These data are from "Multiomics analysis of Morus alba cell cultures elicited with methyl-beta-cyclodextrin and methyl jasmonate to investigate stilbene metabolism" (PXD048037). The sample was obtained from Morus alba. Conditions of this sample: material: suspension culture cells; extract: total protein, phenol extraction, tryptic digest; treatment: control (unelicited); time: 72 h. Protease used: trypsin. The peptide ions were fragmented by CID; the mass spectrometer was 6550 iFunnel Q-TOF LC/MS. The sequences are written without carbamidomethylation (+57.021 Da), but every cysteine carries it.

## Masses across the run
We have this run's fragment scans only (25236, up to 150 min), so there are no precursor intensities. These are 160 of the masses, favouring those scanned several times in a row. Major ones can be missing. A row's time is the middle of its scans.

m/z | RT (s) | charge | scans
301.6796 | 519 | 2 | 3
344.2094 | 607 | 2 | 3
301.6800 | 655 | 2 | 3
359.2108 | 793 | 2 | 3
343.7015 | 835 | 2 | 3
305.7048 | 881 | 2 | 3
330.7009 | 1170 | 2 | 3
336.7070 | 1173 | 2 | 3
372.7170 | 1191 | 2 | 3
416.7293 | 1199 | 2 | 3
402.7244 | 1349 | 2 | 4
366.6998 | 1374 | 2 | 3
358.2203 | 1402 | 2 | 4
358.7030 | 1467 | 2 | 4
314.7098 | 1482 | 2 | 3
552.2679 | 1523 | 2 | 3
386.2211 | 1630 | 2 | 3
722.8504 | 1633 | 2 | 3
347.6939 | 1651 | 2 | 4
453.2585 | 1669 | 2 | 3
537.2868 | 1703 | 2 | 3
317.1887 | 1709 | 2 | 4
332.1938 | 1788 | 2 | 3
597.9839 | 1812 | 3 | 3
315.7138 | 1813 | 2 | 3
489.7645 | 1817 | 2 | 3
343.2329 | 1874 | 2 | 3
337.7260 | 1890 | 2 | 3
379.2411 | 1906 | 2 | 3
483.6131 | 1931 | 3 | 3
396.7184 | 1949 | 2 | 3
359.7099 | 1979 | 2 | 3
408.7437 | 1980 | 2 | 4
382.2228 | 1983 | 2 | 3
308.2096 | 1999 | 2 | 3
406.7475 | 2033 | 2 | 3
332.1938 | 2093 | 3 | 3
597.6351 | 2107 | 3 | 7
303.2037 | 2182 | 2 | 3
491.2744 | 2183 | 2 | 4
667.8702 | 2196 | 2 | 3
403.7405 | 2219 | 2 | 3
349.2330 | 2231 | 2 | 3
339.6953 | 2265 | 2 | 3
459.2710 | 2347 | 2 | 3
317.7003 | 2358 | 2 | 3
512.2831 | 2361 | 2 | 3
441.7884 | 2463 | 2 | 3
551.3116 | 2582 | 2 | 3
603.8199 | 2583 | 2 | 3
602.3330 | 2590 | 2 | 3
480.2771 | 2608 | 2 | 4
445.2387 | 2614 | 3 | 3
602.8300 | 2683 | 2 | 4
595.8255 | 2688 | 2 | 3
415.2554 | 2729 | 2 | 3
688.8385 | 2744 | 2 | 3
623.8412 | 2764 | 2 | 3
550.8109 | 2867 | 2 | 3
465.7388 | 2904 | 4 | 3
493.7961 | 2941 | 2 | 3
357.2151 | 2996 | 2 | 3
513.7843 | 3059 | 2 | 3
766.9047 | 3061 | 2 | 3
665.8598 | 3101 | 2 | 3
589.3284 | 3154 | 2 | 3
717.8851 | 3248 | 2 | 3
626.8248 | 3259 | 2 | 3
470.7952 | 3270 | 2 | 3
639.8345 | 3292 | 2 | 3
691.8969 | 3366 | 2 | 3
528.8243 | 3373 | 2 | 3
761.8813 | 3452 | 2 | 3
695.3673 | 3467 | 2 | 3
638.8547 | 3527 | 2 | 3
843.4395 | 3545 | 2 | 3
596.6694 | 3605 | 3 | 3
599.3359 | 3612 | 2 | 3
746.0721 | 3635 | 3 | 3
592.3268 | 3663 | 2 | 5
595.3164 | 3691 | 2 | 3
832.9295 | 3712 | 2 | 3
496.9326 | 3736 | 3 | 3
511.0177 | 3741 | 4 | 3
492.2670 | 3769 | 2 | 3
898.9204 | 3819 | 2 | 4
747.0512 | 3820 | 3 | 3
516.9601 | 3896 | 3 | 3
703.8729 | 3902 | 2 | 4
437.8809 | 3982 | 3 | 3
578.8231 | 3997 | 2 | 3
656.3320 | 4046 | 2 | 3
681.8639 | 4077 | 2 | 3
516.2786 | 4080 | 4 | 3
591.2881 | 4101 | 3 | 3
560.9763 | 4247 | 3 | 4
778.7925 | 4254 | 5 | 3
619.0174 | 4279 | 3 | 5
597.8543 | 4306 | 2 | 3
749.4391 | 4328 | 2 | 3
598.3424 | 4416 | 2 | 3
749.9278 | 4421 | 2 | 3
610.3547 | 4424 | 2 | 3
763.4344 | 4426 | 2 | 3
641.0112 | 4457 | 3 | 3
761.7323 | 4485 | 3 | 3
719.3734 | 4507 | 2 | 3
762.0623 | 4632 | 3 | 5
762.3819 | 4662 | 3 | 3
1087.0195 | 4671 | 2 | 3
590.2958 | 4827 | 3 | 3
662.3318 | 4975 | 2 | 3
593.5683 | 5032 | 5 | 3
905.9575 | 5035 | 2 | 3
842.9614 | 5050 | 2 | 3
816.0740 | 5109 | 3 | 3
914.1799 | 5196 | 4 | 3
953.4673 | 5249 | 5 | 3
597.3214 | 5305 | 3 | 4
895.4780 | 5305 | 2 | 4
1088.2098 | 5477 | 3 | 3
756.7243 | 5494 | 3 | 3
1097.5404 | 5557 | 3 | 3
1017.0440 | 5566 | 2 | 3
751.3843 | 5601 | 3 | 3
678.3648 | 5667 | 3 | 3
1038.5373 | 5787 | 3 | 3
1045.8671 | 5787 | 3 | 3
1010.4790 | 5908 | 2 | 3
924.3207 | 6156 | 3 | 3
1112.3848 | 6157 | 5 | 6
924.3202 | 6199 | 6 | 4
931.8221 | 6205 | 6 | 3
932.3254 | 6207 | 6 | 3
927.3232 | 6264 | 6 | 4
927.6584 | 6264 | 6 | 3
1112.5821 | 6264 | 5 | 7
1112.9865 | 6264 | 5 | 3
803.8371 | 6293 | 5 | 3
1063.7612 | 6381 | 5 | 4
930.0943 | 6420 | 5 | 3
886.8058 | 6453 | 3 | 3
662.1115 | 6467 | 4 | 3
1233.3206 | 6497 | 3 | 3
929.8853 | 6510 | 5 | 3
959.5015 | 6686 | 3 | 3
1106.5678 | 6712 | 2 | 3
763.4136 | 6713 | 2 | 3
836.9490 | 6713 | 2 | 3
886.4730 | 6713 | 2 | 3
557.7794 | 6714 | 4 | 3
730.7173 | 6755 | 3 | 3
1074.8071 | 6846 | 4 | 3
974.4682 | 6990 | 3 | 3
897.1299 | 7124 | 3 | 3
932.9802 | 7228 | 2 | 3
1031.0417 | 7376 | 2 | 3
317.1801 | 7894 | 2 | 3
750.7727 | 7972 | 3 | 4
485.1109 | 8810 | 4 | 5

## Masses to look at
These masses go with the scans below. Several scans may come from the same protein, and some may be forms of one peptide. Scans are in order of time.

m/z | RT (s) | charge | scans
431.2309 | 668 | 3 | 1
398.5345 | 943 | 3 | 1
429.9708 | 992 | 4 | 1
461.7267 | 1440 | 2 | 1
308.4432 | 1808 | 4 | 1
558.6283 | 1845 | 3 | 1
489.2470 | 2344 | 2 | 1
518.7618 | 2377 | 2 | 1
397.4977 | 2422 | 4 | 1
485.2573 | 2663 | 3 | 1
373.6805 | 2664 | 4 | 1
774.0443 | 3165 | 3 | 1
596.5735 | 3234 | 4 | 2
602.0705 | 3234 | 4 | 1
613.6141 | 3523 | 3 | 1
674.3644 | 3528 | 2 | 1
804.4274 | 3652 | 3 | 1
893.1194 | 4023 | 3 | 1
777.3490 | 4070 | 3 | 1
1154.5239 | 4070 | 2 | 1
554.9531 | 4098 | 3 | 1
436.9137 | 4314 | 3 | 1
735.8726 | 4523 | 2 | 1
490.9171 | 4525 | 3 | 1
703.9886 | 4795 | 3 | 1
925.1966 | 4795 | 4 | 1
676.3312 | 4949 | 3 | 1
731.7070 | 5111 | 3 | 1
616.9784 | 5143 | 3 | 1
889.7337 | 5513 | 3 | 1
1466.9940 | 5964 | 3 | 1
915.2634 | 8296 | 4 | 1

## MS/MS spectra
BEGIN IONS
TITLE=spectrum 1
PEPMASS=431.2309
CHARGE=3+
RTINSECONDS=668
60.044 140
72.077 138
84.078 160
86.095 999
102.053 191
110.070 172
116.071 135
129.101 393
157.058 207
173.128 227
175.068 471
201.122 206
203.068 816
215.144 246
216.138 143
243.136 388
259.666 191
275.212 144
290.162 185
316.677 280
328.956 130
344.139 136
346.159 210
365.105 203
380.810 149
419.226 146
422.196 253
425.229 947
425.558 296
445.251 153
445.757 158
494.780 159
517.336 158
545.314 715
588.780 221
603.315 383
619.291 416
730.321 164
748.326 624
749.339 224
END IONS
Ions assigned: [(275.212, "y_2"), (517.336, "y_4"), (445.251, "y_7^2"), (494.780, "y_8^2"), (545.314, "y_9^2"), (203.068, "b_2"), (129.101, "y_1-H2O"), (60.044, "a_1"), (175.068, "a_2"), (425.229, "precursor-H2O^3"), (425.558, "precursor-NH3^3"), (243.136, "int(IE)"), (86.095, "imm. L/I"), (445.757, "y_7^2 iso1")]
Sequences that fit: {"SDTVKEDIEKK": "very high, 99%"}
Source protein: Ran-binding protein 1-b-like protein (L484_007590, W9RUR3, Morus notabilis)

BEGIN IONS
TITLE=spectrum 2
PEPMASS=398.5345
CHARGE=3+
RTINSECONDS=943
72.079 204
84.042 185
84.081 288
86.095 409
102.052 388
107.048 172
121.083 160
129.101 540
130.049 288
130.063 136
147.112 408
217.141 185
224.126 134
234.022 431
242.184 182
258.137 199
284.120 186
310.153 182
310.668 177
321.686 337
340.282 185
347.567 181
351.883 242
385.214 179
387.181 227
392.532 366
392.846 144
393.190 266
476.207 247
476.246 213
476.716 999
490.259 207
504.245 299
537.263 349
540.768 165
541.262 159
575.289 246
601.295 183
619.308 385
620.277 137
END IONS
Ions assigned: [(147.112, "y_1"), (490.259, "y_4"), (619.308, "y_5"), (310.153, "y_5^2"), (504.245, "b_4"), (575.289, "b_5"), (129.101, "y_1-H2O"), (601.295, "y_5-H2O"), (476.246, "a_4"), (392.532, "precursor-H2O^3"), (72.079, "imm. V"), (84.081, "imm. K-NH3")]
Sequences that fit: {"FQEVAESQQK": "high, 90%"}
Source protein: Ran-binding protein 1-b-like protein (L484_007590, W9RUR3, Morus notabilis)

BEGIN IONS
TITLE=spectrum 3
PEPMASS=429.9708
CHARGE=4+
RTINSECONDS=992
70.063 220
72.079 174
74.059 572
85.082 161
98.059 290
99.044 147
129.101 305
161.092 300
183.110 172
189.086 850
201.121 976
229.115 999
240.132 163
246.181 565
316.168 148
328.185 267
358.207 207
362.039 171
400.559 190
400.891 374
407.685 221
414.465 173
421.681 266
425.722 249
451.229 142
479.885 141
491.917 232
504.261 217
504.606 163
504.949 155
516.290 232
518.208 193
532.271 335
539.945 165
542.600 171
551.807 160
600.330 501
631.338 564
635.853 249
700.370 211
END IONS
Ions assigned: [(74.059, "y_1^2"), (246.181, "y_2"), (516.290, "y_9^2"), (551.807, "y_10^2"), (600.330, "y_11^2"), (400.559, "y_11^3"), (635.853, "y_12^2"), (700.370, "y_13^2"), (189.086, "b_2"), (518.208, "b_5"), (129.101, "y_1-H2O"), (161.092, "a_2"), (425.722, "precursor-NH3^4"), (240.132, "int(APA)"), (70.063, "imm. P"), (72.079, "imm. V")]
Sequences that fit: {"TSEEAPAVAKEDKDVK": "very high, 99%"}
Source protein: Ran-binding protein 1-b-like protein (L484_007590, W9RUR3, Morus notabilis)

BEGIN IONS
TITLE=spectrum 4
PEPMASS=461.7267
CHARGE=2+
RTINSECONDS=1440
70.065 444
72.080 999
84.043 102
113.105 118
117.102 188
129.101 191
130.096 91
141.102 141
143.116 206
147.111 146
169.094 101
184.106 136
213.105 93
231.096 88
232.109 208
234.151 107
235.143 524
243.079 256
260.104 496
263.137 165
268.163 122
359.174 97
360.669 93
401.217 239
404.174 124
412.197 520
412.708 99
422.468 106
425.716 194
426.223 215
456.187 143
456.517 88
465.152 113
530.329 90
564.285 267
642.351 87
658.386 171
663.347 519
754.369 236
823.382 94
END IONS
Ions assigned: [(401.217, "y_3"), (564.285, "y_4"), (663.347, "y_5"), (823.382, "y_6"), (412.197, "y_6^2"), (260.104, "b_2"), (359.174, "b_3"), (232.109, "a_2"), (70.065, "imm. P"), (72.080, "imm. V")]
Sequences that fit: {"VCVYPER": "high, 90%"}
Source protein: Single-stranded DNA-binding protein (L484_022283, W9SGS7, Morus notabilis)

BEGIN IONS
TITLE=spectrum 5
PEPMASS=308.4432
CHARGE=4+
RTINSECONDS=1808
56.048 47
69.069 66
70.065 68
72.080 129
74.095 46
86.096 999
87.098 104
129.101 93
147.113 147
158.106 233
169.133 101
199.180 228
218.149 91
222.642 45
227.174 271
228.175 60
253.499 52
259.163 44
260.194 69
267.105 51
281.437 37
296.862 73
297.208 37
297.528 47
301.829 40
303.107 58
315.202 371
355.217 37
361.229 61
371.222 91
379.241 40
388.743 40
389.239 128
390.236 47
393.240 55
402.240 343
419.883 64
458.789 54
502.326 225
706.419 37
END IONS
Ions assigned: [(147.113, "y_1"), (218.149, "y_2"), (315.202, "y_3"), (158.106, "y_3^2"), (267.105, "b_2"), (402.240, "b_7^2"), (458.789, "b_8^2"), (129.101, "y_1-H2O"), (393.240, "b_7-H2O^2"), (70.065, "imm. P"), (72.080, "imm. V"), (86.096, "imm. L/I"), (87.098, "imm. L/I iso1")]
Sequences that fit: {"EHVIKPVIPAK": "high, 95%"}
Source protein: a variant or close relative of S-adenosylmethionine synthase (L484_025140, W9RAW2, Morus notabilis)

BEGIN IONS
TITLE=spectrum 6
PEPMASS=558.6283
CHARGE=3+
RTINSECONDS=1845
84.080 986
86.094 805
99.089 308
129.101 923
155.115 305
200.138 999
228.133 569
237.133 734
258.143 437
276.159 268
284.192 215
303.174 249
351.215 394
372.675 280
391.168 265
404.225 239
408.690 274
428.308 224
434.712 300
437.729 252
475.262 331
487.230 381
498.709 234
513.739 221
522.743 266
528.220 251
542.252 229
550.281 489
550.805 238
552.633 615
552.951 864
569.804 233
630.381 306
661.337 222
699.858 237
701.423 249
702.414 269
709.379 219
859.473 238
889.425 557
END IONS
Ions assigned: [(276.159, "y_2"), (630.381, "y_6"), (701.423, "y_7"), (351.215, "y_7^2"), (859.473, "y_9"), (258.143, "b_2"), (372.675, "b_6^2"), (487.230, "b_9^2"), (522.743, "b_10^2"), (699.858, "b_14^2"), (129.101, "y_1-H2O"), (513.739, "b_10-H2O^2"), (552.633, "precursor-H2O^3"), (552.951, "precursor-NH3^3"), (84.080, "imm. K-NH3"), (86.094, "imm. L/I")]
Sequences that fit: {"KEENKDASAAAGLLEK": "high, 90%"}
Source protein: Ran-binding protein 1-b-like protein (L484_007590, W9RUR3, Morus notabilis)

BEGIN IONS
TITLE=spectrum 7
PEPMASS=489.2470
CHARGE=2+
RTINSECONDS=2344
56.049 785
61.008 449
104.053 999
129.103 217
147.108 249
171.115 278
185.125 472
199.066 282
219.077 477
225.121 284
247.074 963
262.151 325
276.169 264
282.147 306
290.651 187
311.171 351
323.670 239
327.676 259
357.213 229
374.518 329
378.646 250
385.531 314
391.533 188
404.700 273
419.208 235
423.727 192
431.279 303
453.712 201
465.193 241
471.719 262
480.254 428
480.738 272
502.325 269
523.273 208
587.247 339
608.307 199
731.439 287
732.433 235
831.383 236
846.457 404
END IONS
Ions assigned: [(502.325, "y_4"), (731.439, "y_6"), (846.457, "y_7"), (423.727, "y_7^2"), (247.074, "b_2"), (831.383, "b_7"), (129.103, "y_1-H2O"), (357.213, "y_6-H2O^2"), (219.077, "a_2"), (480.254, "precursor-H2O^2"), (480.738, "precursor-NH3^2"), (104.053, "imm. M")]
Sequences that fit: {"MDTQELLK": "high, 90%"}
Source protein: acetyl-CoA carboxytransferase (L484_023614, W9RPK5, Morus notabilis)

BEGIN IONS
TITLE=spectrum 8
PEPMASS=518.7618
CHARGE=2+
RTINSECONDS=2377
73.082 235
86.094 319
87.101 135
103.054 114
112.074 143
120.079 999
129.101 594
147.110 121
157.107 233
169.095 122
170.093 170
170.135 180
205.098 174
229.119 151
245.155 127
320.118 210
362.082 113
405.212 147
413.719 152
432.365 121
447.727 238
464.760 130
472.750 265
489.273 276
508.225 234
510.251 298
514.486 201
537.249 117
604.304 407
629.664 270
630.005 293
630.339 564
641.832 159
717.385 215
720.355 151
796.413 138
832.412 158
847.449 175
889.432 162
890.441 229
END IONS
Ions assigned: [(489.273, "y_4"), (604.304, "y_5"), (717.385, "y_6"), (832.412, "y_7"), (889.432, "y_8"), (205.098, "b_2"), (320.118, "b_3"), (157.107, "y_1-H2O"), (510.251, "precursor-NH3^2"), (86.094, "imm. L/I"), (120.079, "imm. F")]
Sequences that fit: {"FGDLDSNLR": "high, 90%"}
Source protein: acetyl-CoA carboxytransferase (L484_023614, W9RPK5, Morus notabilis)

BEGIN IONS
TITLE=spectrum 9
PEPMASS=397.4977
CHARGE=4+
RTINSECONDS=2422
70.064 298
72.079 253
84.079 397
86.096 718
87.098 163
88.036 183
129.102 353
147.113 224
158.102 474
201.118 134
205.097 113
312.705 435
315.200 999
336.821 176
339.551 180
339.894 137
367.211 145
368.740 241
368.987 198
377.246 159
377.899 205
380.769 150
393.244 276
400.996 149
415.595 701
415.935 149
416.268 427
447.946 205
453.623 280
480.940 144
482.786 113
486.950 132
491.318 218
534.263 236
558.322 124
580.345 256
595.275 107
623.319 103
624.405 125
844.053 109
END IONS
Compared with scan 5, the neutral mass is about 356.22 Da heavier. Recurring here: scan 5's y_1 and y_3. Shifted by that mass, divided by the ion's charge: that scan's b_2 to 623.319 (b_5 here), b_7^2 to 580.345 (b_10^2 here).
Ions assigned: [(147.113, "y_1"), (315.200, "y_3"), (624.405, "y_6"), (312.705, "y_6^2"), (453.623, "y_12^3"), (491.318, "y_13^3"), (368.740, "y_13^4"), (623.319, "b_5"), (580.345, "b_10^2"), (129.102, "y_1-H2O"), (393.244, "precursor-NH3^4"), (70.064, "imm. P"), (72.079, "imm. V"), (86.096, "imm. L/I"), (87.098, "imm. L/I iso1"), (368.987, "y_13^4 iso1")]
Sequences that fit: {"DLKEHVIKPVIPAK": "very high, 99%"}
Source protein: a variant or close relative of S-adenosylmethionine synthase (L484_025140, W9RAW2, Morus notabilis)

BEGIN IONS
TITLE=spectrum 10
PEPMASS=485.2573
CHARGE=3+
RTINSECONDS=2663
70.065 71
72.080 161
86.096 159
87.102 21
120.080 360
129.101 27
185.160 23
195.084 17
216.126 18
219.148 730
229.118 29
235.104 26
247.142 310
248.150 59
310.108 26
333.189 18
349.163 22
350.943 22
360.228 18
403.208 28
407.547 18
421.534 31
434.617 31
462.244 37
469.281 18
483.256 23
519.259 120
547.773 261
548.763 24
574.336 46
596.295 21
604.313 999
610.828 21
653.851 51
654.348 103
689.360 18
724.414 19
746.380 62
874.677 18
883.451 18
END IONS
Ions assigned: [(333.189, "y_3"), (574.336, "y_6"), (689.360, "y_7"), (746.380, "y_8"), (883.451, "y_9"), (519.259, "y_11^2"), (547.773, "y_12^2"), (604.313, "y_13^2"), (403.208, "y_13^3"), (653.851, "y_14^2"), (247.142, "b_2"), (360.228, "b_3"), (219.148, "a_2"), (349.163, "int(GGPH)"), (70.065, "imm. P"), (72.080, "imm. V"), (86.096, "imm. L/I"), (120.080, "imm. F")]
Sequences that fit: {"FVIGGPHGDAGLTGR": "very high, 99%"}
Source protein: S-adenosylmethionine synthase (L484_025140, W9RAW2, Morus notabilis)

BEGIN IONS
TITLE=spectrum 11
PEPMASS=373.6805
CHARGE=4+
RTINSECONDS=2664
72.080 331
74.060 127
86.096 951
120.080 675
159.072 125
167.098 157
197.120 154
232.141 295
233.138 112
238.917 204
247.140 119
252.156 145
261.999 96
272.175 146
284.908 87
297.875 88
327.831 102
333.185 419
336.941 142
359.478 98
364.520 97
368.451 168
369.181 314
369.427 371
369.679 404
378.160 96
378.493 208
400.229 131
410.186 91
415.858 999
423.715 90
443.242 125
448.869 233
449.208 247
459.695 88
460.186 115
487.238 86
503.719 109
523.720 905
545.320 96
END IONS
Ions assigned: none made
Sequences that fit: unassigned

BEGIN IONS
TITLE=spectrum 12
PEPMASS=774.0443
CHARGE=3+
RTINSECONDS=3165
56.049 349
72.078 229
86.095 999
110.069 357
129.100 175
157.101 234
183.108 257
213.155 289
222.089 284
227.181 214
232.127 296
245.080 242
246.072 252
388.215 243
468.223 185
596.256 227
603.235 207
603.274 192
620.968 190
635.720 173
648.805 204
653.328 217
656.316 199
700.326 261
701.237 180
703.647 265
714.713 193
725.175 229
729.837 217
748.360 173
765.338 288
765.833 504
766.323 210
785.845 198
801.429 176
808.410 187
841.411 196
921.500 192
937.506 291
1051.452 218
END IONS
Ions assigned: [(700.326, "y_13^2"), (596.256, "b_5"), (808.410, "b_7"), (921.500, "b_8"), (748.360, "y_14-NH3^2"), (653.328, "b_12-H2O^2"), (72.078, "imm. V"), (86.095, "imm. L/I"), (110.069, "imm. H")]
Sequences that fit: {"ICANHLVLPSMSVQEHAGNDK": "low, 60%", "anything else": "low, 40%"}
Source protein: Ran-binding protein 1-b-like protein (L484_007590, W9RUR3, Morus notabilis), if the peptide is right

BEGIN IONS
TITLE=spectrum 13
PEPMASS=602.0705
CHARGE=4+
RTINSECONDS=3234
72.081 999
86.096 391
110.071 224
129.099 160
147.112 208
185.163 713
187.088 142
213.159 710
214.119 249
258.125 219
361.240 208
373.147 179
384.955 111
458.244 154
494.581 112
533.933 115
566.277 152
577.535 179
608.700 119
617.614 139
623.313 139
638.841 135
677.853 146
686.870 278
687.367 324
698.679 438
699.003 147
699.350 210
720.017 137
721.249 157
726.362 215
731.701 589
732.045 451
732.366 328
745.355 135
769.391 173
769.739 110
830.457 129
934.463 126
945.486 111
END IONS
Ions assigned: [(147.112, "y_1"), (361.240, "y_3"), (686.870, "y_13^2"), (458.244, "y_13^3"), (698.679, "y_19^3"), (731.701, "y_20^3"), (769.391, "y_21^3"), (213.159, "b_2"), (830.457, "y_8-H2O"), (677.853, "y_13-H2O^2"), (945.486, "b_18-H2O^2"), (185.163, "a_2"), (214.119, "int(VN)"), (72.081, "imm. V"), (86.096, "imm. L/I"), (110.071, "imm. H"), (687.367, "y_13^2 iso1")]
Sequences that fit: {"VLVNIEQQSPDIAQGVHGHLTK plus a sodium ion in place of a proton (+21.982 Da), site not determined": "low, 40%", "anything else": "low, 60%"}
Source protein: S-adenosylmethionine synthase (L484_025140, W9RAW2, Morus notabilis), if the peptide is right

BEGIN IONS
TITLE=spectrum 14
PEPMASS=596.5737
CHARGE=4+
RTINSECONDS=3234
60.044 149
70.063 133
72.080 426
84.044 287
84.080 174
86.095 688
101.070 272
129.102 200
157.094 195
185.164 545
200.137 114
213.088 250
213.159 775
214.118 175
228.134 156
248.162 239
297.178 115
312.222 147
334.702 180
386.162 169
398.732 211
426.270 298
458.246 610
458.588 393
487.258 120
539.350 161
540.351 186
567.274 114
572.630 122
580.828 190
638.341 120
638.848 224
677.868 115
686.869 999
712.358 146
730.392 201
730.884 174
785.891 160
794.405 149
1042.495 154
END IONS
Ions assigned: [(248.162, "y_2"), (580.828, "y_11^2"), (638.341, "y_12^2"), (686.869, "y_13^2"), (458.246, "y_13^3"), (730.392, "y_14^2"), (487.258, "y_14^3"), (794.405, "y_15^2"), (572.630, "y_16^3"), (213.159, "b_2"), (426.270, "b_4"), (539.350, "b_5"), (129.102, "y_1-H2O"), (677.868, "y_13-H2O^2"), (785.891, "y_15-NH3^2"), (185.164, "a_2"), (200.137, "int(NI-CO)"), (213.088, "int(PD)"), (214.118, "int(VN)"), (228.134, "int(NI)"), (386.162, "int(EQQ)"), (60.044, "imm. S"), (70.063, "imm. P"), (72.080, "imm. V"), (84.044, "imm. E-H2O"), (84.080, "imm. K-NH3"), (86.095, "imm. L/I"), (101.070, "imm. Q")]
Sequences that fit: {"VLVNIEQQSPDIAQGVHGHLTK": "high, 90%"}
Source protein: S-adenosylmethionine synthase (L484_025140, W9RAW2, Morus notabilis)

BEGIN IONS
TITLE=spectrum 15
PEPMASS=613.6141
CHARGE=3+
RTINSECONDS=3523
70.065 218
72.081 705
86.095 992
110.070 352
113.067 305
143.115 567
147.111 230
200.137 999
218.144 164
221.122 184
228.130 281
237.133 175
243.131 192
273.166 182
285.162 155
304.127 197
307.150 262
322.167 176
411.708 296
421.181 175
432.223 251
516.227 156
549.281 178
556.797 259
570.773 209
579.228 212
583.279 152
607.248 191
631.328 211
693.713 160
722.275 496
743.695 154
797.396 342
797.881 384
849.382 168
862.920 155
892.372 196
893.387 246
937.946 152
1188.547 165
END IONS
Ions assigned: [(147.111, "y_1"), (421.181, "y_3"), (607.248, "y_5"), (304.127, "y_5^2"), (722.275, "y_6"), (892.372, "y_8"), (228.130, "b_2"), (432.223, "b_4"), (200.137, "a_2"), (72.081, "imm. V"), (86.095, "imm. L/I")]
Sequences that fit: {"NIGFVSDDVGLDADNCK": "high, 90%"}
Source protein: a variant or close relative of S-adenosylmethionine synthase (L484_025140, W9RAW2, Morus notabilis)

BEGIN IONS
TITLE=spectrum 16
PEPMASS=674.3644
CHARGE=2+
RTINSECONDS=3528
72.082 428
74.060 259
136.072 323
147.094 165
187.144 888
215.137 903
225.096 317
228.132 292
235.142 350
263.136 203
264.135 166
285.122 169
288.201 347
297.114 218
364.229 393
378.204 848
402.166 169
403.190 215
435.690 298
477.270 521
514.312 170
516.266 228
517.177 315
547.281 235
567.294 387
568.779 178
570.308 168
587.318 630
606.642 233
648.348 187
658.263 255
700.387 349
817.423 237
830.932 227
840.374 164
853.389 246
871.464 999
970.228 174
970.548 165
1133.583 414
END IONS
Ions assigned: [(288.201, "y_2"), (587.318, "y_5"), (700.387, "y_6"), (871.464, "y_8"), (970.548, "y_9"), (1133.583, "y_10"), (567.294, "y_10^2"), (215.137, "b_2"), (378.204, "b_3"), (477.270, "b_4"), (648.348, "b_6"), (74.060, "a_1"), (187.144, "a_2"), (228.132, "int(NL)"), (235.142, "int(YV-CO)"), (263.136, "int(YV)"), (72.082, "imm. V")]
Sequences that fit: {"TIYVGNLPSDIR": "very high, 99%"}
Source protein: Serine/arginine-rich splicing factor 1 (L484_003257, W9RYT8, Morus notabilis)

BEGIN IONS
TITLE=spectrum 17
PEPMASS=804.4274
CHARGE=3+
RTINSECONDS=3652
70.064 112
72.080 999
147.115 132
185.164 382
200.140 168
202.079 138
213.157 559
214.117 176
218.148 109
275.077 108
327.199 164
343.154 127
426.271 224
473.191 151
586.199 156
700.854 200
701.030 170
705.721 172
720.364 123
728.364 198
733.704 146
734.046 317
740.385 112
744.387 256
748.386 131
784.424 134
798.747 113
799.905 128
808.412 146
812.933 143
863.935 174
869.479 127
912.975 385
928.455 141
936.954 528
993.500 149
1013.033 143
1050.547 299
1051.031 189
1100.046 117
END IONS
Ions assigned: [(720.364, "y_6"), (700.854, "y_13^2"), (744.387, "y_14^2"), (808.412, "y_15^2"), (936.954, "y_17^2"), (993.500, "y_18^2"), (1050.547, "y_19^2"), (1100.046, "y_20^2"), (733.704, "y_20^3"), (213.157, "b_2"), (426.271, "b_4"), (799.905, "y_15-NH3^2"), (863.935, "y_16-NH3^2"), (928.455, "y_17-NH3^2"), (185.164, "a_2"), (798.747, "precursor-NH3^3"), (214.117, "int(VN)"), (327.199, "int(LVN)"), (70.064, "imm. P"), (72.080, "imm. V")]
Sequences that fit: {"VLVNIEQQSPDIAQGVHGHLTK(+27.99)": "very low, 35%", "anything else": "moderate, 65%"}
Source protein: S-adenosylmethionine synthase (L484_025140, W9RAW2, Morus notabilis), if the peptide is right

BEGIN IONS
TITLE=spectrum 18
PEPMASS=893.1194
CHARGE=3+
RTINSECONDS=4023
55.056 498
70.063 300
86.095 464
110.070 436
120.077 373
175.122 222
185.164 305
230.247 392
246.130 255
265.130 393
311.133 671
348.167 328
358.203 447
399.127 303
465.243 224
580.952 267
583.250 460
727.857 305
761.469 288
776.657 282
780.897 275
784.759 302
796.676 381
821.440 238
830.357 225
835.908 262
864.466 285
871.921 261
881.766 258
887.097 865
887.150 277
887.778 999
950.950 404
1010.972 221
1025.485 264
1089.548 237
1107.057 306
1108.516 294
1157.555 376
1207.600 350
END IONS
Ions assigned: none made
Sequences that fit: unidentified

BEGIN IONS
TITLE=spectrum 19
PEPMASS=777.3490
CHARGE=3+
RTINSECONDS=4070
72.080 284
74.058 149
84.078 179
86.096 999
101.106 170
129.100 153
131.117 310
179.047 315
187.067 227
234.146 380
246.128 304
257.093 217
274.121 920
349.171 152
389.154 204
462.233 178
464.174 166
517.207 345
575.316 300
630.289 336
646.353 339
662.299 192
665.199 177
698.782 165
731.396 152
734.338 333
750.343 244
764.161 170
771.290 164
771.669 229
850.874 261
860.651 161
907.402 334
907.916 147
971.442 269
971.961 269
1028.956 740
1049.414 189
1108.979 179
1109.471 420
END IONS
Ions assigned: [(234.146, "y_2"), (349.171, "y_3"), (734.338, "y_7"), (850.874, "y_16^2"), (907.402, "y_17^2"), (971.442, "y_18^2"), (1028.956, "y_19^2"), (1108.979, "y_20^2"), (274.121, "b_2"), (389.154, "b_3"), (517.207, "b_4"), (630.289, "b_5"), (129.100, "y_1-H2O"), (246.128, "a_2"), (771.669, "precursor-NH3^3"), (72.080, "imm. V"), (86.096, "imm. L/I"), (101.106, "imm. K"), (1109.471, "y_20^2 iso1")]
Sequences that fit: {"LCDQISDAVLDACLAQDADSK + a sodium ion in place of a proton (+21.982 Da) (site open)": "low, 40%", "anything else": "low, 60%"}
Source protein: S-adenosylmethionine synthase (L484_025140, W9RAW2, Morus notabilis), if the peptide is right

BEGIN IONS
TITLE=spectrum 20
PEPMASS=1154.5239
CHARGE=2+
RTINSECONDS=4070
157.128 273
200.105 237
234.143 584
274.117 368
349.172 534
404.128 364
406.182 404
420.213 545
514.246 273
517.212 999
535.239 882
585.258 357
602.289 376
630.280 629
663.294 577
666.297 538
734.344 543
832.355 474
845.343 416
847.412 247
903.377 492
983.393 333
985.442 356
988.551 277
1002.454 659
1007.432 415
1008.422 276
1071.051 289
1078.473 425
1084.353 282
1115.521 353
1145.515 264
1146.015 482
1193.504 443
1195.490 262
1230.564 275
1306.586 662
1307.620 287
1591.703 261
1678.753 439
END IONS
Ions assigned: [(234.143, "y_2"), (349.172, "y_3"), (420.213, "y_4"), (535.239, "y_5"), (663.294, "y_6"), (734.344, "y_7"), (847.412, "y_8"), (1007.432, "y_9"), (1078.473, "y_10"), (1193.504, "y_11"), (1306.586, "y_12"), (1591.703, "y_15"), (1678.753, "y_16"), (274.117, "b_2"), (517.212, "b_4"), (630.280, "b_5"), (832.355, "b_7"), (903.377, "b_8"), (1002.454, "b_9"), (1115.521, "b_10"), (1230.564, "b_11"), (985.442, "b_9-NH3"), (1145.515, "precursor-H2O^2"), (1146.015, "precursor-NH3^2")]
Sequences that fit: {"LCDQISDAVLDACLAQDADSK": "very high, 99%"}
Source protein: S-adenosylmethionine synthase (L484_025140, W9RAW2, Morus notabilis)

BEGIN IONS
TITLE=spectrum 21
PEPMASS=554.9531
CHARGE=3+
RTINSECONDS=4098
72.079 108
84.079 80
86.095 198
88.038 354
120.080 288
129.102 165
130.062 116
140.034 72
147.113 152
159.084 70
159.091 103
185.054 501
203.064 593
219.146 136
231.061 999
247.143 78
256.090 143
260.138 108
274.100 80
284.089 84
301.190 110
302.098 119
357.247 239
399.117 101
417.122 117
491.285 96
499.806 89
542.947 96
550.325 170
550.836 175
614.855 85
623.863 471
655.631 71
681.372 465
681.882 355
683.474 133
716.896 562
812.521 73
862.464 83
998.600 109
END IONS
Ions assigned: [(147.113, "y_1"), (357.247, "y_3"), (683.474, "y_6"), (812.521, "y_7"), (998.600, "y_8"), (499.806, "y_8^2"), (550.325, "y_9^2"), (623.863, "y_10^2"), (681.372, "y_11^2"), (716.896, "y_12^2"), (231.061, "b_2"), (302.098, "b_3"), (417.122, "b_4"), (129.102, "y_1-H2O"), (491.285, "y_8-NH3^2"), (614.855, "y_10-H2O^2"), (284.089, "b_3-H2O"), (399.117, "b_4-H2O"), (88.038, "a_1"), (203.064, "a_2"), (274.100, "a_3"), (72.079, "imm. V"), (86.095, "imm. L/I"), (120.080, "imm. F"), (159.091, "imm. W")]
Sequences that fit: {"DDADFTWEVVKPLK": "very high, 99%"}
Source protein: S-adenosylmethionine synthase (L484_025140, W9RAW2, Morus notabilis)

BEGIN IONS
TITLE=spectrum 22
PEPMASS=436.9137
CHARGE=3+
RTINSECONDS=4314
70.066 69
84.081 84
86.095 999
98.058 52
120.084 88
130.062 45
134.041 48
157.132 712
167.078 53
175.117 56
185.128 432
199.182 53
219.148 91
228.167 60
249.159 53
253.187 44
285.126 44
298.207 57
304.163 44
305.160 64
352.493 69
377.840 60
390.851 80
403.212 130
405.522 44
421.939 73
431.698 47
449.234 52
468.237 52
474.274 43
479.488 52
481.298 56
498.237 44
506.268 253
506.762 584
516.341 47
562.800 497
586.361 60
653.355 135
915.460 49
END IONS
Ions assigned: [(175.117, "y_1"), (403.212, "y_3"), (653.355, "y_5"), (506.268, "y_8^2"), (562.800, "y_9^2"), (185.128, "b_2"), (298.207, "b_3"), (157.132, "a_2"), (70.066, "imm. P"), (86.095, "imm. L/I")]
Sequences that fit: {"AIIPNFHLPMR": "very high, 98%"}
Source protein: 4-hydroxy-tetrahydrodipicolinate synthase (L484_022449, W9QS36, Morus notabilis)

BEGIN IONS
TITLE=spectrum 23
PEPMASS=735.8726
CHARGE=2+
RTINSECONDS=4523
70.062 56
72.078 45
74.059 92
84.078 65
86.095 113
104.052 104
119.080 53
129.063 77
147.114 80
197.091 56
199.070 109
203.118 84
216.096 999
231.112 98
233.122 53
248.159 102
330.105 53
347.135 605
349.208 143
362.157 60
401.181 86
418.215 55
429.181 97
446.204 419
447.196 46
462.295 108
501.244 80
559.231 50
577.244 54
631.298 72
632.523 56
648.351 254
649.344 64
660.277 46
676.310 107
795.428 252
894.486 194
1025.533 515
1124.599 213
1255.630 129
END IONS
Ions assigned: [(147.114, "y_1"), (248.159, "y_2"), (349.208, "y_3"), (462.295, "y_4"), (648.351, "y_6"), (795.428, "y_7"), (894.486, "y_8"), (1025.533, "y_9"), (1124.599, "y_10"), (1255.630, "y_11"), (216.096, "b_2"), (347.135, "b_3"), (446.204, "b_4"), (577.244, "b_5"), (676.310, "b_6"), (199.070, "b_2-NH3"), (330.105, "b_3-NH3"), (429.181, "b_4-NH3"), (559.231, "b_5-H2O"), (74.059, "a_1"), (362.157, "int(MVM)"), (72.078, "imm. V"), (86.095, "imm. L/I"), (104.052, "imm. M")]
Sequences that fit: {"TNMVMVFGEITTK": "very high, 99%"}
Source protein: S-adenosylmethionine synthase (L484_025140, W9RAW2, Morus notabilis)

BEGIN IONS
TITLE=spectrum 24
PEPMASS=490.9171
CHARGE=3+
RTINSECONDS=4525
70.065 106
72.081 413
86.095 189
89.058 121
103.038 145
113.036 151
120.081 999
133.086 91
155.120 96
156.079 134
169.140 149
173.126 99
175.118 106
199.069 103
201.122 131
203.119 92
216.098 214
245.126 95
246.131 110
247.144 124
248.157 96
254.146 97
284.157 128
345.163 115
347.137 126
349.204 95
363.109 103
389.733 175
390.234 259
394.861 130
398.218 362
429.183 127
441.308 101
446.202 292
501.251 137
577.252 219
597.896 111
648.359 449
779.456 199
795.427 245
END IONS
The same neutral mass as scan 23, at another charge and at about the same time. Shared peaks include that scan's b_2, b_3, b_4, b_5, y_2, y_3, y_6 and y_7.
Ions assigned: [(248.157, "y_2"), (349.204, "y_3"), (648.359, "y_6"), (795.427, "y_7"), (398.218, "y_7^2"), (216.098, "b_2"), (347.137, "b_3"), (446.202, "b_4"), (577.252, "b_5"), (199.069, "b_2-NH3"), (429.183, "b_4-NH3"), (247.144, "int(VF)"), (72.081, "imm. V"), (86.095, "imm. L/I"), (120.081, "imm. F")]
Sequences that fit: {"TNMVMVFGEITTK": "very high, 99%"}
Source protein: S-adenosylmethionine synthase (L484_025140, W9RAW2, Morus notabilis)

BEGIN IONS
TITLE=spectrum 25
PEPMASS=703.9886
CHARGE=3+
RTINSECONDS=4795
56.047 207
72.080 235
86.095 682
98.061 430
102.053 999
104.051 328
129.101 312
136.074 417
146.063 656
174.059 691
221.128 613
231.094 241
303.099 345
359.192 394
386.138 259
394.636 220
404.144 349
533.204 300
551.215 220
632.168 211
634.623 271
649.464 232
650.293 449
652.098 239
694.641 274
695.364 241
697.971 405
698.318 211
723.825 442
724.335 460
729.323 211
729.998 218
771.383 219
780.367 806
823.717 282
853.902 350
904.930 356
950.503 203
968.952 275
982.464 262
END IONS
Ions assigned: [(359.192, "y_3"), (982.464, "y_9"), (650.293, "y_12^2"), (723.825, "y_13^2"), (780.367, "y_14^2"), (853.902, "y_15^2"), (968.952, "y_17^2"), (174.059, "b_1"), (303.099, "b_2"), (404.144, "b_3"), (551.215, "b_4"), (129.101, "y_1-H2O"), (386.138, "b_3-H2O"), (533.204, "b_4-H2O"), (146.063, "a_1"), (231.094, "int(ET)"), (72.080, "imm. V"), (86.095, "imm. L/I"), (102.053, "imm. E"), (104.051, "imm. M")]
Sequences that fit: {"(+42.01)-METFLFTSESVNEGHPDK": "high, 90%"}
Source protein: S-adenosylmethionine synthase (L484_025140, W9RAW2, Morus notabilis)

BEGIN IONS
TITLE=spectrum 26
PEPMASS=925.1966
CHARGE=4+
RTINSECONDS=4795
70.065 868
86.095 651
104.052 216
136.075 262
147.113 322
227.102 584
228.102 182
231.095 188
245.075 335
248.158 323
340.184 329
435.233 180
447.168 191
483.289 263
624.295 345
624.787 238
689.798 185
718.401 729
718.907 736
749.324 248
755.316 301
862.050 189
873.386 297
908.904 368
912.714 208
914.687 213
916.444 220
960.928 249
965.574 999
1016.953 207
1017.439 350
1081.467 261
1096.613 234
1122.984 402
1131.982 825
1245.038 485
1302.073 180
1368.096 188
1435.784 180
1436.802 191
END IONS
Ions assigned: [(147.113, "y_1"), (248.158, "y_2"), (965.574, "y_9"), (483.289, "y_9^2"), (1096.613, "y_10"), (1435.784, "y_13"), (718.401, "y_13^2"), (624.295, "b_12^2"), (689.798, "b_13^2"), (873.386, "b_16^2"), (908.904, "b_17^2"), (1016.953, "b_19^2"), (1081.467, "b_20^2"), (1131.982, "b_21^2"), (1245.038, "b_23^2"), (1122.984, "b_21-H2O^2"), (227.102, "int(PE)"), (231.095, "int(ET)"), (245.075, "int(DE)"), (340.184, "int(PEL)"), (435.233, "int(PLSH)"), (447.168, "int(TDET)"), (70.065, "imm. P"), (86.095, "imm. L/I"), (104.052, "imm. M"), (136.075, "imm. Y"), (718.907, "y_13^2 iso1")]
Sequences that fit: {"RPEEIGAGDQGHMFGYATDETPELMPLSHVLATK": "high, 90%"}
Source protein: S-adenosylmethionine synthase (L484_025140, W9RAW2, Morus notabilis)

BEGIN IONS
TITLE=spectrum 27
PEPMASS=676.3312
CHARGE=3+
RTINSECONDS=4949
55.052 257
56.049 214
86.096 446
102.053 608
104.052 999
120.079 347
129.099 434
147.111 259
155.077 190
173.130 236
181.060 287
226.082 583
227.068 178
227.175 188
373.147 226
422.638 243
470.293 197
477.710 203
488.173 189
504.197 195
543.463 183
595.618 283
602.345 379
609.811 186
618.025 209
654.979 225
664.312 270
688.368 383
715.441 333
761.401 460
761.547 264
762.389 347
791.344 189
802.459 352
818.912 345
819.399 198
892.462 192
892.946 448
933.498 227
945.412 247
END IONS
Ions assigned: [(147.111, "y_1"), (602.345, "y_5"), (715.441, "y_6"), (802.459, "y_7"), (933.498, "y_8"), (609.811, "y_11^2"), (761.401, "y_13^2"), (818.912, "y_14^2"), (892.462, "y_15^2"), (470.293, "y_4-H2O"), (226.082, "b_2-H2O"), (227.068, "b_2-NH3"), (373.147, "b_3-H2O"), (488.173, "b_4-H2O"), (791.344, "b_6-H2O"), (945.412, "b_8-H2O"), (102.053, "a_1"), (86.096, "imm. L/I"), (104.052, "imm. M"), (120.079, "imm. F")]
Sequences that fit: {"ENFDFRPGMMSINLDLK": "very high, 99%"}
Source protein: a variant or close relative of S-adenosylmethionine synthase (L484_025140, W9RAW2, Morus notabilis)

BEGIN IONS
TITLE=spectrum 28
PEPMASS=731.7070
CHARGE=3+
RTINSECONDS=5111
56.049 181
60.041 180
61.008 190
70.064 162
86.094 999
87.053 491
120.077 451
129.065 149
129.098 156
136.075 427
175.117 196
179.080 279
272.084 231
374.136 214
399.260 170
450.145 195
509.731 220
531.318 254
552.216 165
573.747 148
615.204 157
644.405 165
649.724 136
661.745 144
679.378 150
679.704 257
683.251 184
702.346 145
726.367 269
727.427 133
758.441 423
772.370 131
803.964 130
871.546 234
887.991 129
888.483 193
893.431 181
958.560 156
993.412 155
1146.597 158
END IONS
Ions assigned: [(175.117, "y_1"), (531.318, "y_4"), (644.405, "y_5"), (758.441, "y_6"), (871.546, "y_7"), (887.991, "y_15^2"), (272.084, "b_2"), (399.260, "y_3-NH3"), (70.064, "imm. P"), (86.094, "imm. L/I"), (87.053, "imm. N"), (120.077, "imm. F")]
Sequences that fit: {"(+27.99)-ENFDFRPGM(+15.99)IAINLDLKR": "very low, 35%", "anything else": "moderate, 65%"}
Source protein: S-adenosylmethionine synthase (L484_025140, W9RAW2, Morus notabilis), if the peptide is right

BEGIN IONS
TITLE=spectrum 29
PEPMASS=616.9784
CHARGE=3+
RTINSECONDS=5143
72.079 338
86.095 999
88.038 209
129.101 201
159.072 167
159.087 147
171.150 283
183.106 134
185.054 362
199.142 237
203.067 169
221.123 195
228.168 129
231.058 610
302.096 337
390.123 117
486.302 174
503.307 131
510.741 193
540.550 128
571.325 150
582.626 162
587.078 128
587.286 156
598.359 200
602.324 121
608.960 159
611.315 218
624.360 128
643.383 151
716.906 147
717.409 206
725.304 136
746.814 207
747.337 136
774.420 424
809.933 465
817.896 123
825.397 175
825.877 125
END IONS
Ions assigned: none made
Sequences that fit: unassigned

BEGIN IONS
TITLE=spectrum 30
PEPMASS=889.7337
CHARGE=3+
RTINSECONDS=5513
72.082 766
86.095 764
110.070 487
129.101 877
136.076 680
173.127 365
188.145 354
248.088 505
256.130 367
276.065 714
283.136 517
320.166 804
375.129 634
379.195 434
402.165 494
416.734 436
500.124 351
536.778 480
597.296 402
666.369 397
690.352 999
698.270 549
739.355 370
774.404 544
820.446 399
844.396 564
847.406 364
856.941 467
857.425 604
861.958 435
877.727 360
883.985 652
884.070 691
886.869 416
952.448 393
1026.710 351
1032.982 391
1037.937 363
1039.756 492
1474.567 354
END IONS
Ions assigned: [(952.448, "y_7"), (690.352, "y_11^2"), (276.065, "b_2"), (375.129, "b_3"), (698.270, "b_5"), (1474.567, "b_13"), (739.355, "y_12-NH3^2"), (72.082, "imm. V"), (86.095, "imm. L/I"), (110.070, "imm. H")]
Sequences that fit: {"(+27.99)-SCVWHAADFADGELKDELFCIR": "very low, 30%", "S(+27.99)CVWHAADFADGELKDELFCIR": "very low, 10%", "anything else": "low, 60%"}
Source protein: Ran-binding protein 1-b-like protein (L484_007590, W9RUR3, Morus notabilis), if the peptide is right

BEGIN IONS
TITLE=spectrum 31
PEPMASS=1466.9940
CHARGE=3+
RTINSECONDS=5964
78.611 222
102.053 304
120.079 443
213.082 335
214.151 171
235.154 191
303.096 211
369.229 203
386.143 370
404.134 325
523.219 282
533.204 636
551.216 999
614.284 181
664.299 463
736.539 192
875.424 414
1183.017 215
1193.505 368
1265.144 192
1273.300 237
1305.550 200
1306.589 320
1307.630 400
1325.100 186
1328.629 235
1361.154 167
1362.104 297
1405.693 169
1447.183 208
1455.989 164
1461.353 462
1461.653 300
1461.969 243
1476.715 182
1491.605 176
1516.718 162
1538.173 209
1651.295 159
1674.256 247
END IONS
Ions assigned: [(1193.505, "y_11"), (1306.589, "y_12"), (303.096, "b_2"), (551.216, "b_4"), (664.299, "b_5"), (1183.017, "b_20^2"), (533.204, "b_4-H2O"), (1538.173, "b_27-H2O^2"), (523.219, "a_4"), (102.053, "imm. E"), (120.079, "imm. F")]
Sequences that fit: {"(+42.01)-METFLFTSESVNEGHPDKLCDQISDAVLDACLAQDADSK": "low, 60%", "anything else": "low, 40%"}
Source protein: S-adenosylmethionine synthase (L484_025140, W9RAW2, Morus notabilis), if the peptide is right

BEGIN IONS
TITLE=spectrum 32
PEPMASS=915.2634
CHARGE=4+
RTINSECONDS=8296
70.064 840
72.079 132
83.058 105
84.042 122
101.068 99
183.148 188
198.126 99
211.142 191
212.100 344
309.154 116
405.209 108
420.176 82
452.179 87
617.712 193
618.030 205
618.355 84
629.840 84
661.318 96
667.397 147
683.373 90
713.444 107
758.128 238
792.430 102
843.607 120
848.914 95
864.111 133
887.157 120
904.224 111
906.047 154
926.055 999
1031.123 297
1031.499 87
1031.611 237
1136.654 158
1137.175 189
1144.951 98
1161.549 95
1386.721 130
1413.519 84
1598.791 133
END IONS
Ions assigned: [(713.444, "y_13^2"), (926.055, "y_17^2"), (617.712, "y_17^3"), (1031.123, "y_19^2"), (1136.654, "y_21^2"), (758.128, "y_21^3"), (683.373, "b_6"), (1386.721, "b_11"), (70.064, "imm. P"), (72.079, "imm. V")]
Sequences that fit: {"LLPLMDWLFQEPNPIPLNTALAQLGVVRPVFR": "low, 60%", "anything else": "low, 40%"}
Source protein: 4-hydroxy-tetrahydrodipicolinate synthase (L484_022449, W9QS36, Morus notabilis), if the peptide is right

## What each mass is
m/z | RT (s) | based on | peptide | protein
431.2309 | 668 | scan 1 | SDTVKEDIEKK | Ran-binding protein 1-b-like protein (W9RUR3)
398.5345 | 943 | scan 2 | FQEVAESQQK | Ran-binding protein 1-b-like protein (W9RUR3)
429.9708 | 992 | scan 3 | TSEEAPAVAKEDKDVK | Ran-binding protein 1-b-like protein (W9RUR3)
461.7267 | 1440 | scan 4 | VCVYPER | Single-stranded DNA-binding protein (W9SGS7)
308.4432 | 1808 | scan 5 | EHVIKPVIPAK | a variant or close relative of S-adenosylmethionine synthase (W9RAW2)
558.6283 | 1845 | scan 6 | KEENKDASAAAGLLEK | Ran-binding protein 1-b-like protein (W9RUR3)
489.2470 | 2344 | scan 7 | MDTQELLK | acetyl-CoA carboxytransferase (W9RPK5)
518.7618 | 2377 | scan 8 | FGDLDSNLR | acetyl-CoA carboxytransferase (W9RPK5)
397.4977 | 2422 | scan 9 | DLKEHVIKPVIPAK | a variant or close relative of S-adenosylmethionine synthase (W9RAW2)
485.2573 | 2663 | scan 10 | FVIGGPHGDAGLTGR | S-adenosylmethionine synthase (W9RAW2)
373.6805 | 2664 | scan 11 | unlabelled | -
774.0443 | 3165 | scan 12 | ICANHLVLPSMSVQEHAGNDK (uncertain) | Ran-binding protein 1-b-like protein (W9RUR3), if the peptide is right
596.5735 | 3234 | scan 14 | VLVNIEQQSPDIAQGVHGHLTK | S-adenosylmethionine synthase (W9RAW2)
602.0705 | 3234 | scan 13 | VLVNIEQQSPDIAQGVHGHLTK + a sodium ion in place of a proton (+21.982 Da) (site open) (only a guess) | S-adenosylmethionine synthase (W9RAW2), if the peptide is right
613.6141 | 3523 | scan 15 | NIGFVSDDVGLDADNCK | a variant or close relative of S-adenosylmethionine synthase (W9RAW2)
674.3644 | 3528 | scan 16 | TIYVGNLPSDIR | Serine/arginine-rich splicing factor 1 (W9RYT8)
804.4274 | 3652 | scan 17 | VLVNIEQQSPDIAQGVHGHLTK(+27.99) (only a guess) | S-adenosylmethionine synthase (W9RAW2), if the peptide is right
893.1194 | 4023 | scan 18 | unlabelled | -
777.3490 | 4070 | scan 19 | LCDQISDAVLDACLAQDADSK plus a sodium ion in place of a proton (+21.982 Da), site not determined (only a guess) | S-adenosylmethionine synthase (W9RAW2), if the peptide is right
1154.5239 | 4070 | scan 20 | LCDQISDAVLDACLAQDADSK | S-adenosylmethionine synthase (W9RAW2)
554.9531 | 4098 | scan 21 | DDADFTWEVVKPLK | S-adenosylmethionine synthase (W9RAW2)
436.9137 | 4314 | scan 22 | AIIPNFHLPMR | 4-hydroxy-tetrahydrodipicolinate synthase (W9QS36)
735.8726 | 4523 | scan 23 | TNMVMVFGEITTK | S-adenosylmethionine synthase (W9RAW2)
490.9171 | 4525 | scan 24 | TNMVMVFGEITTK | S-adenosylmethionine synthase (W9RAW2)
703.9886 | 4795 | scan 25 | (+42.01)-METFLFTSESVNEGHPDK | S-adenosylmethionine synthase (W9RAW2)
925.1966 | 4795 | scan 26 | RPEEIGAGDQGHMFGYATDETPELMPLSHVLATK | S-adenosylmethionine synthase (W9RAW2)
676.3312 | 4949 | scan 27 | ENFDFRPGMMSINLDLK | a variant or close relative of S-adenosylmethionine synthase (W9RAW2)
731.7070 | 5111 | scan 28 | (+27.99)-ENFDFRPGM(+15.99)IAINLDLKR (only a guess) | S-adenosylmethionine synthase (W9RAW2), if the peptide is right
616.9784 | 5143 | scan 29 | unlabelled | -
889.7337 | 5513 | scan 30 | (+27.99)-SCVWHAADFADGELKDELFCIR (only a guess) | Ran-binding protein 1-b-like protein (W9RUR3), if the peptide is right
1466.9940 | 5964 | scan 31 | (+42.01)-METFLFTSESVNEGHPDKLCDQISDAVLDACLAQDADSK (uncertain) | S-adenosylmethionine synthase (W9RAW2), if the peptide is right
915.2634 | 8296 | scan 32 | LLPLMDWLFQEPNPIPLNTALAQLGVVRPVFR (uncertain) | 4-hydroxy-tetrahydrodipicolinate synthase (W9QS36), if the peptide is right

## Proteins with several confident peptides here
- Scans 1, 2, 3 and 6: 4 peptides of Ran-binding protein 1-b-like protein (L484_007590, W9RUR3, Morus notabilis). These scans cover residues 151-176 and 188-214 of its 222 residues. Scans 12 and 30 may belong here too.
- Scans 5, 9, 10, 14, 15, 20, 21, 23, 24, 25, 26 and 27: 11 peptides of S-adenosylmethionine synthase (L484_025140, W9RAW2, Morus notabilis) or of its close relatives. Scans 13, 17, 19, 28 and 31 may belong here too.
- Scans 7 and 8: 2 peptides of acetyl-CoA carboxytransferase (L484_023614, W9RPK5, Morus notabilis). These scans cover residues 391-398 and 601-609 of its 767 residues.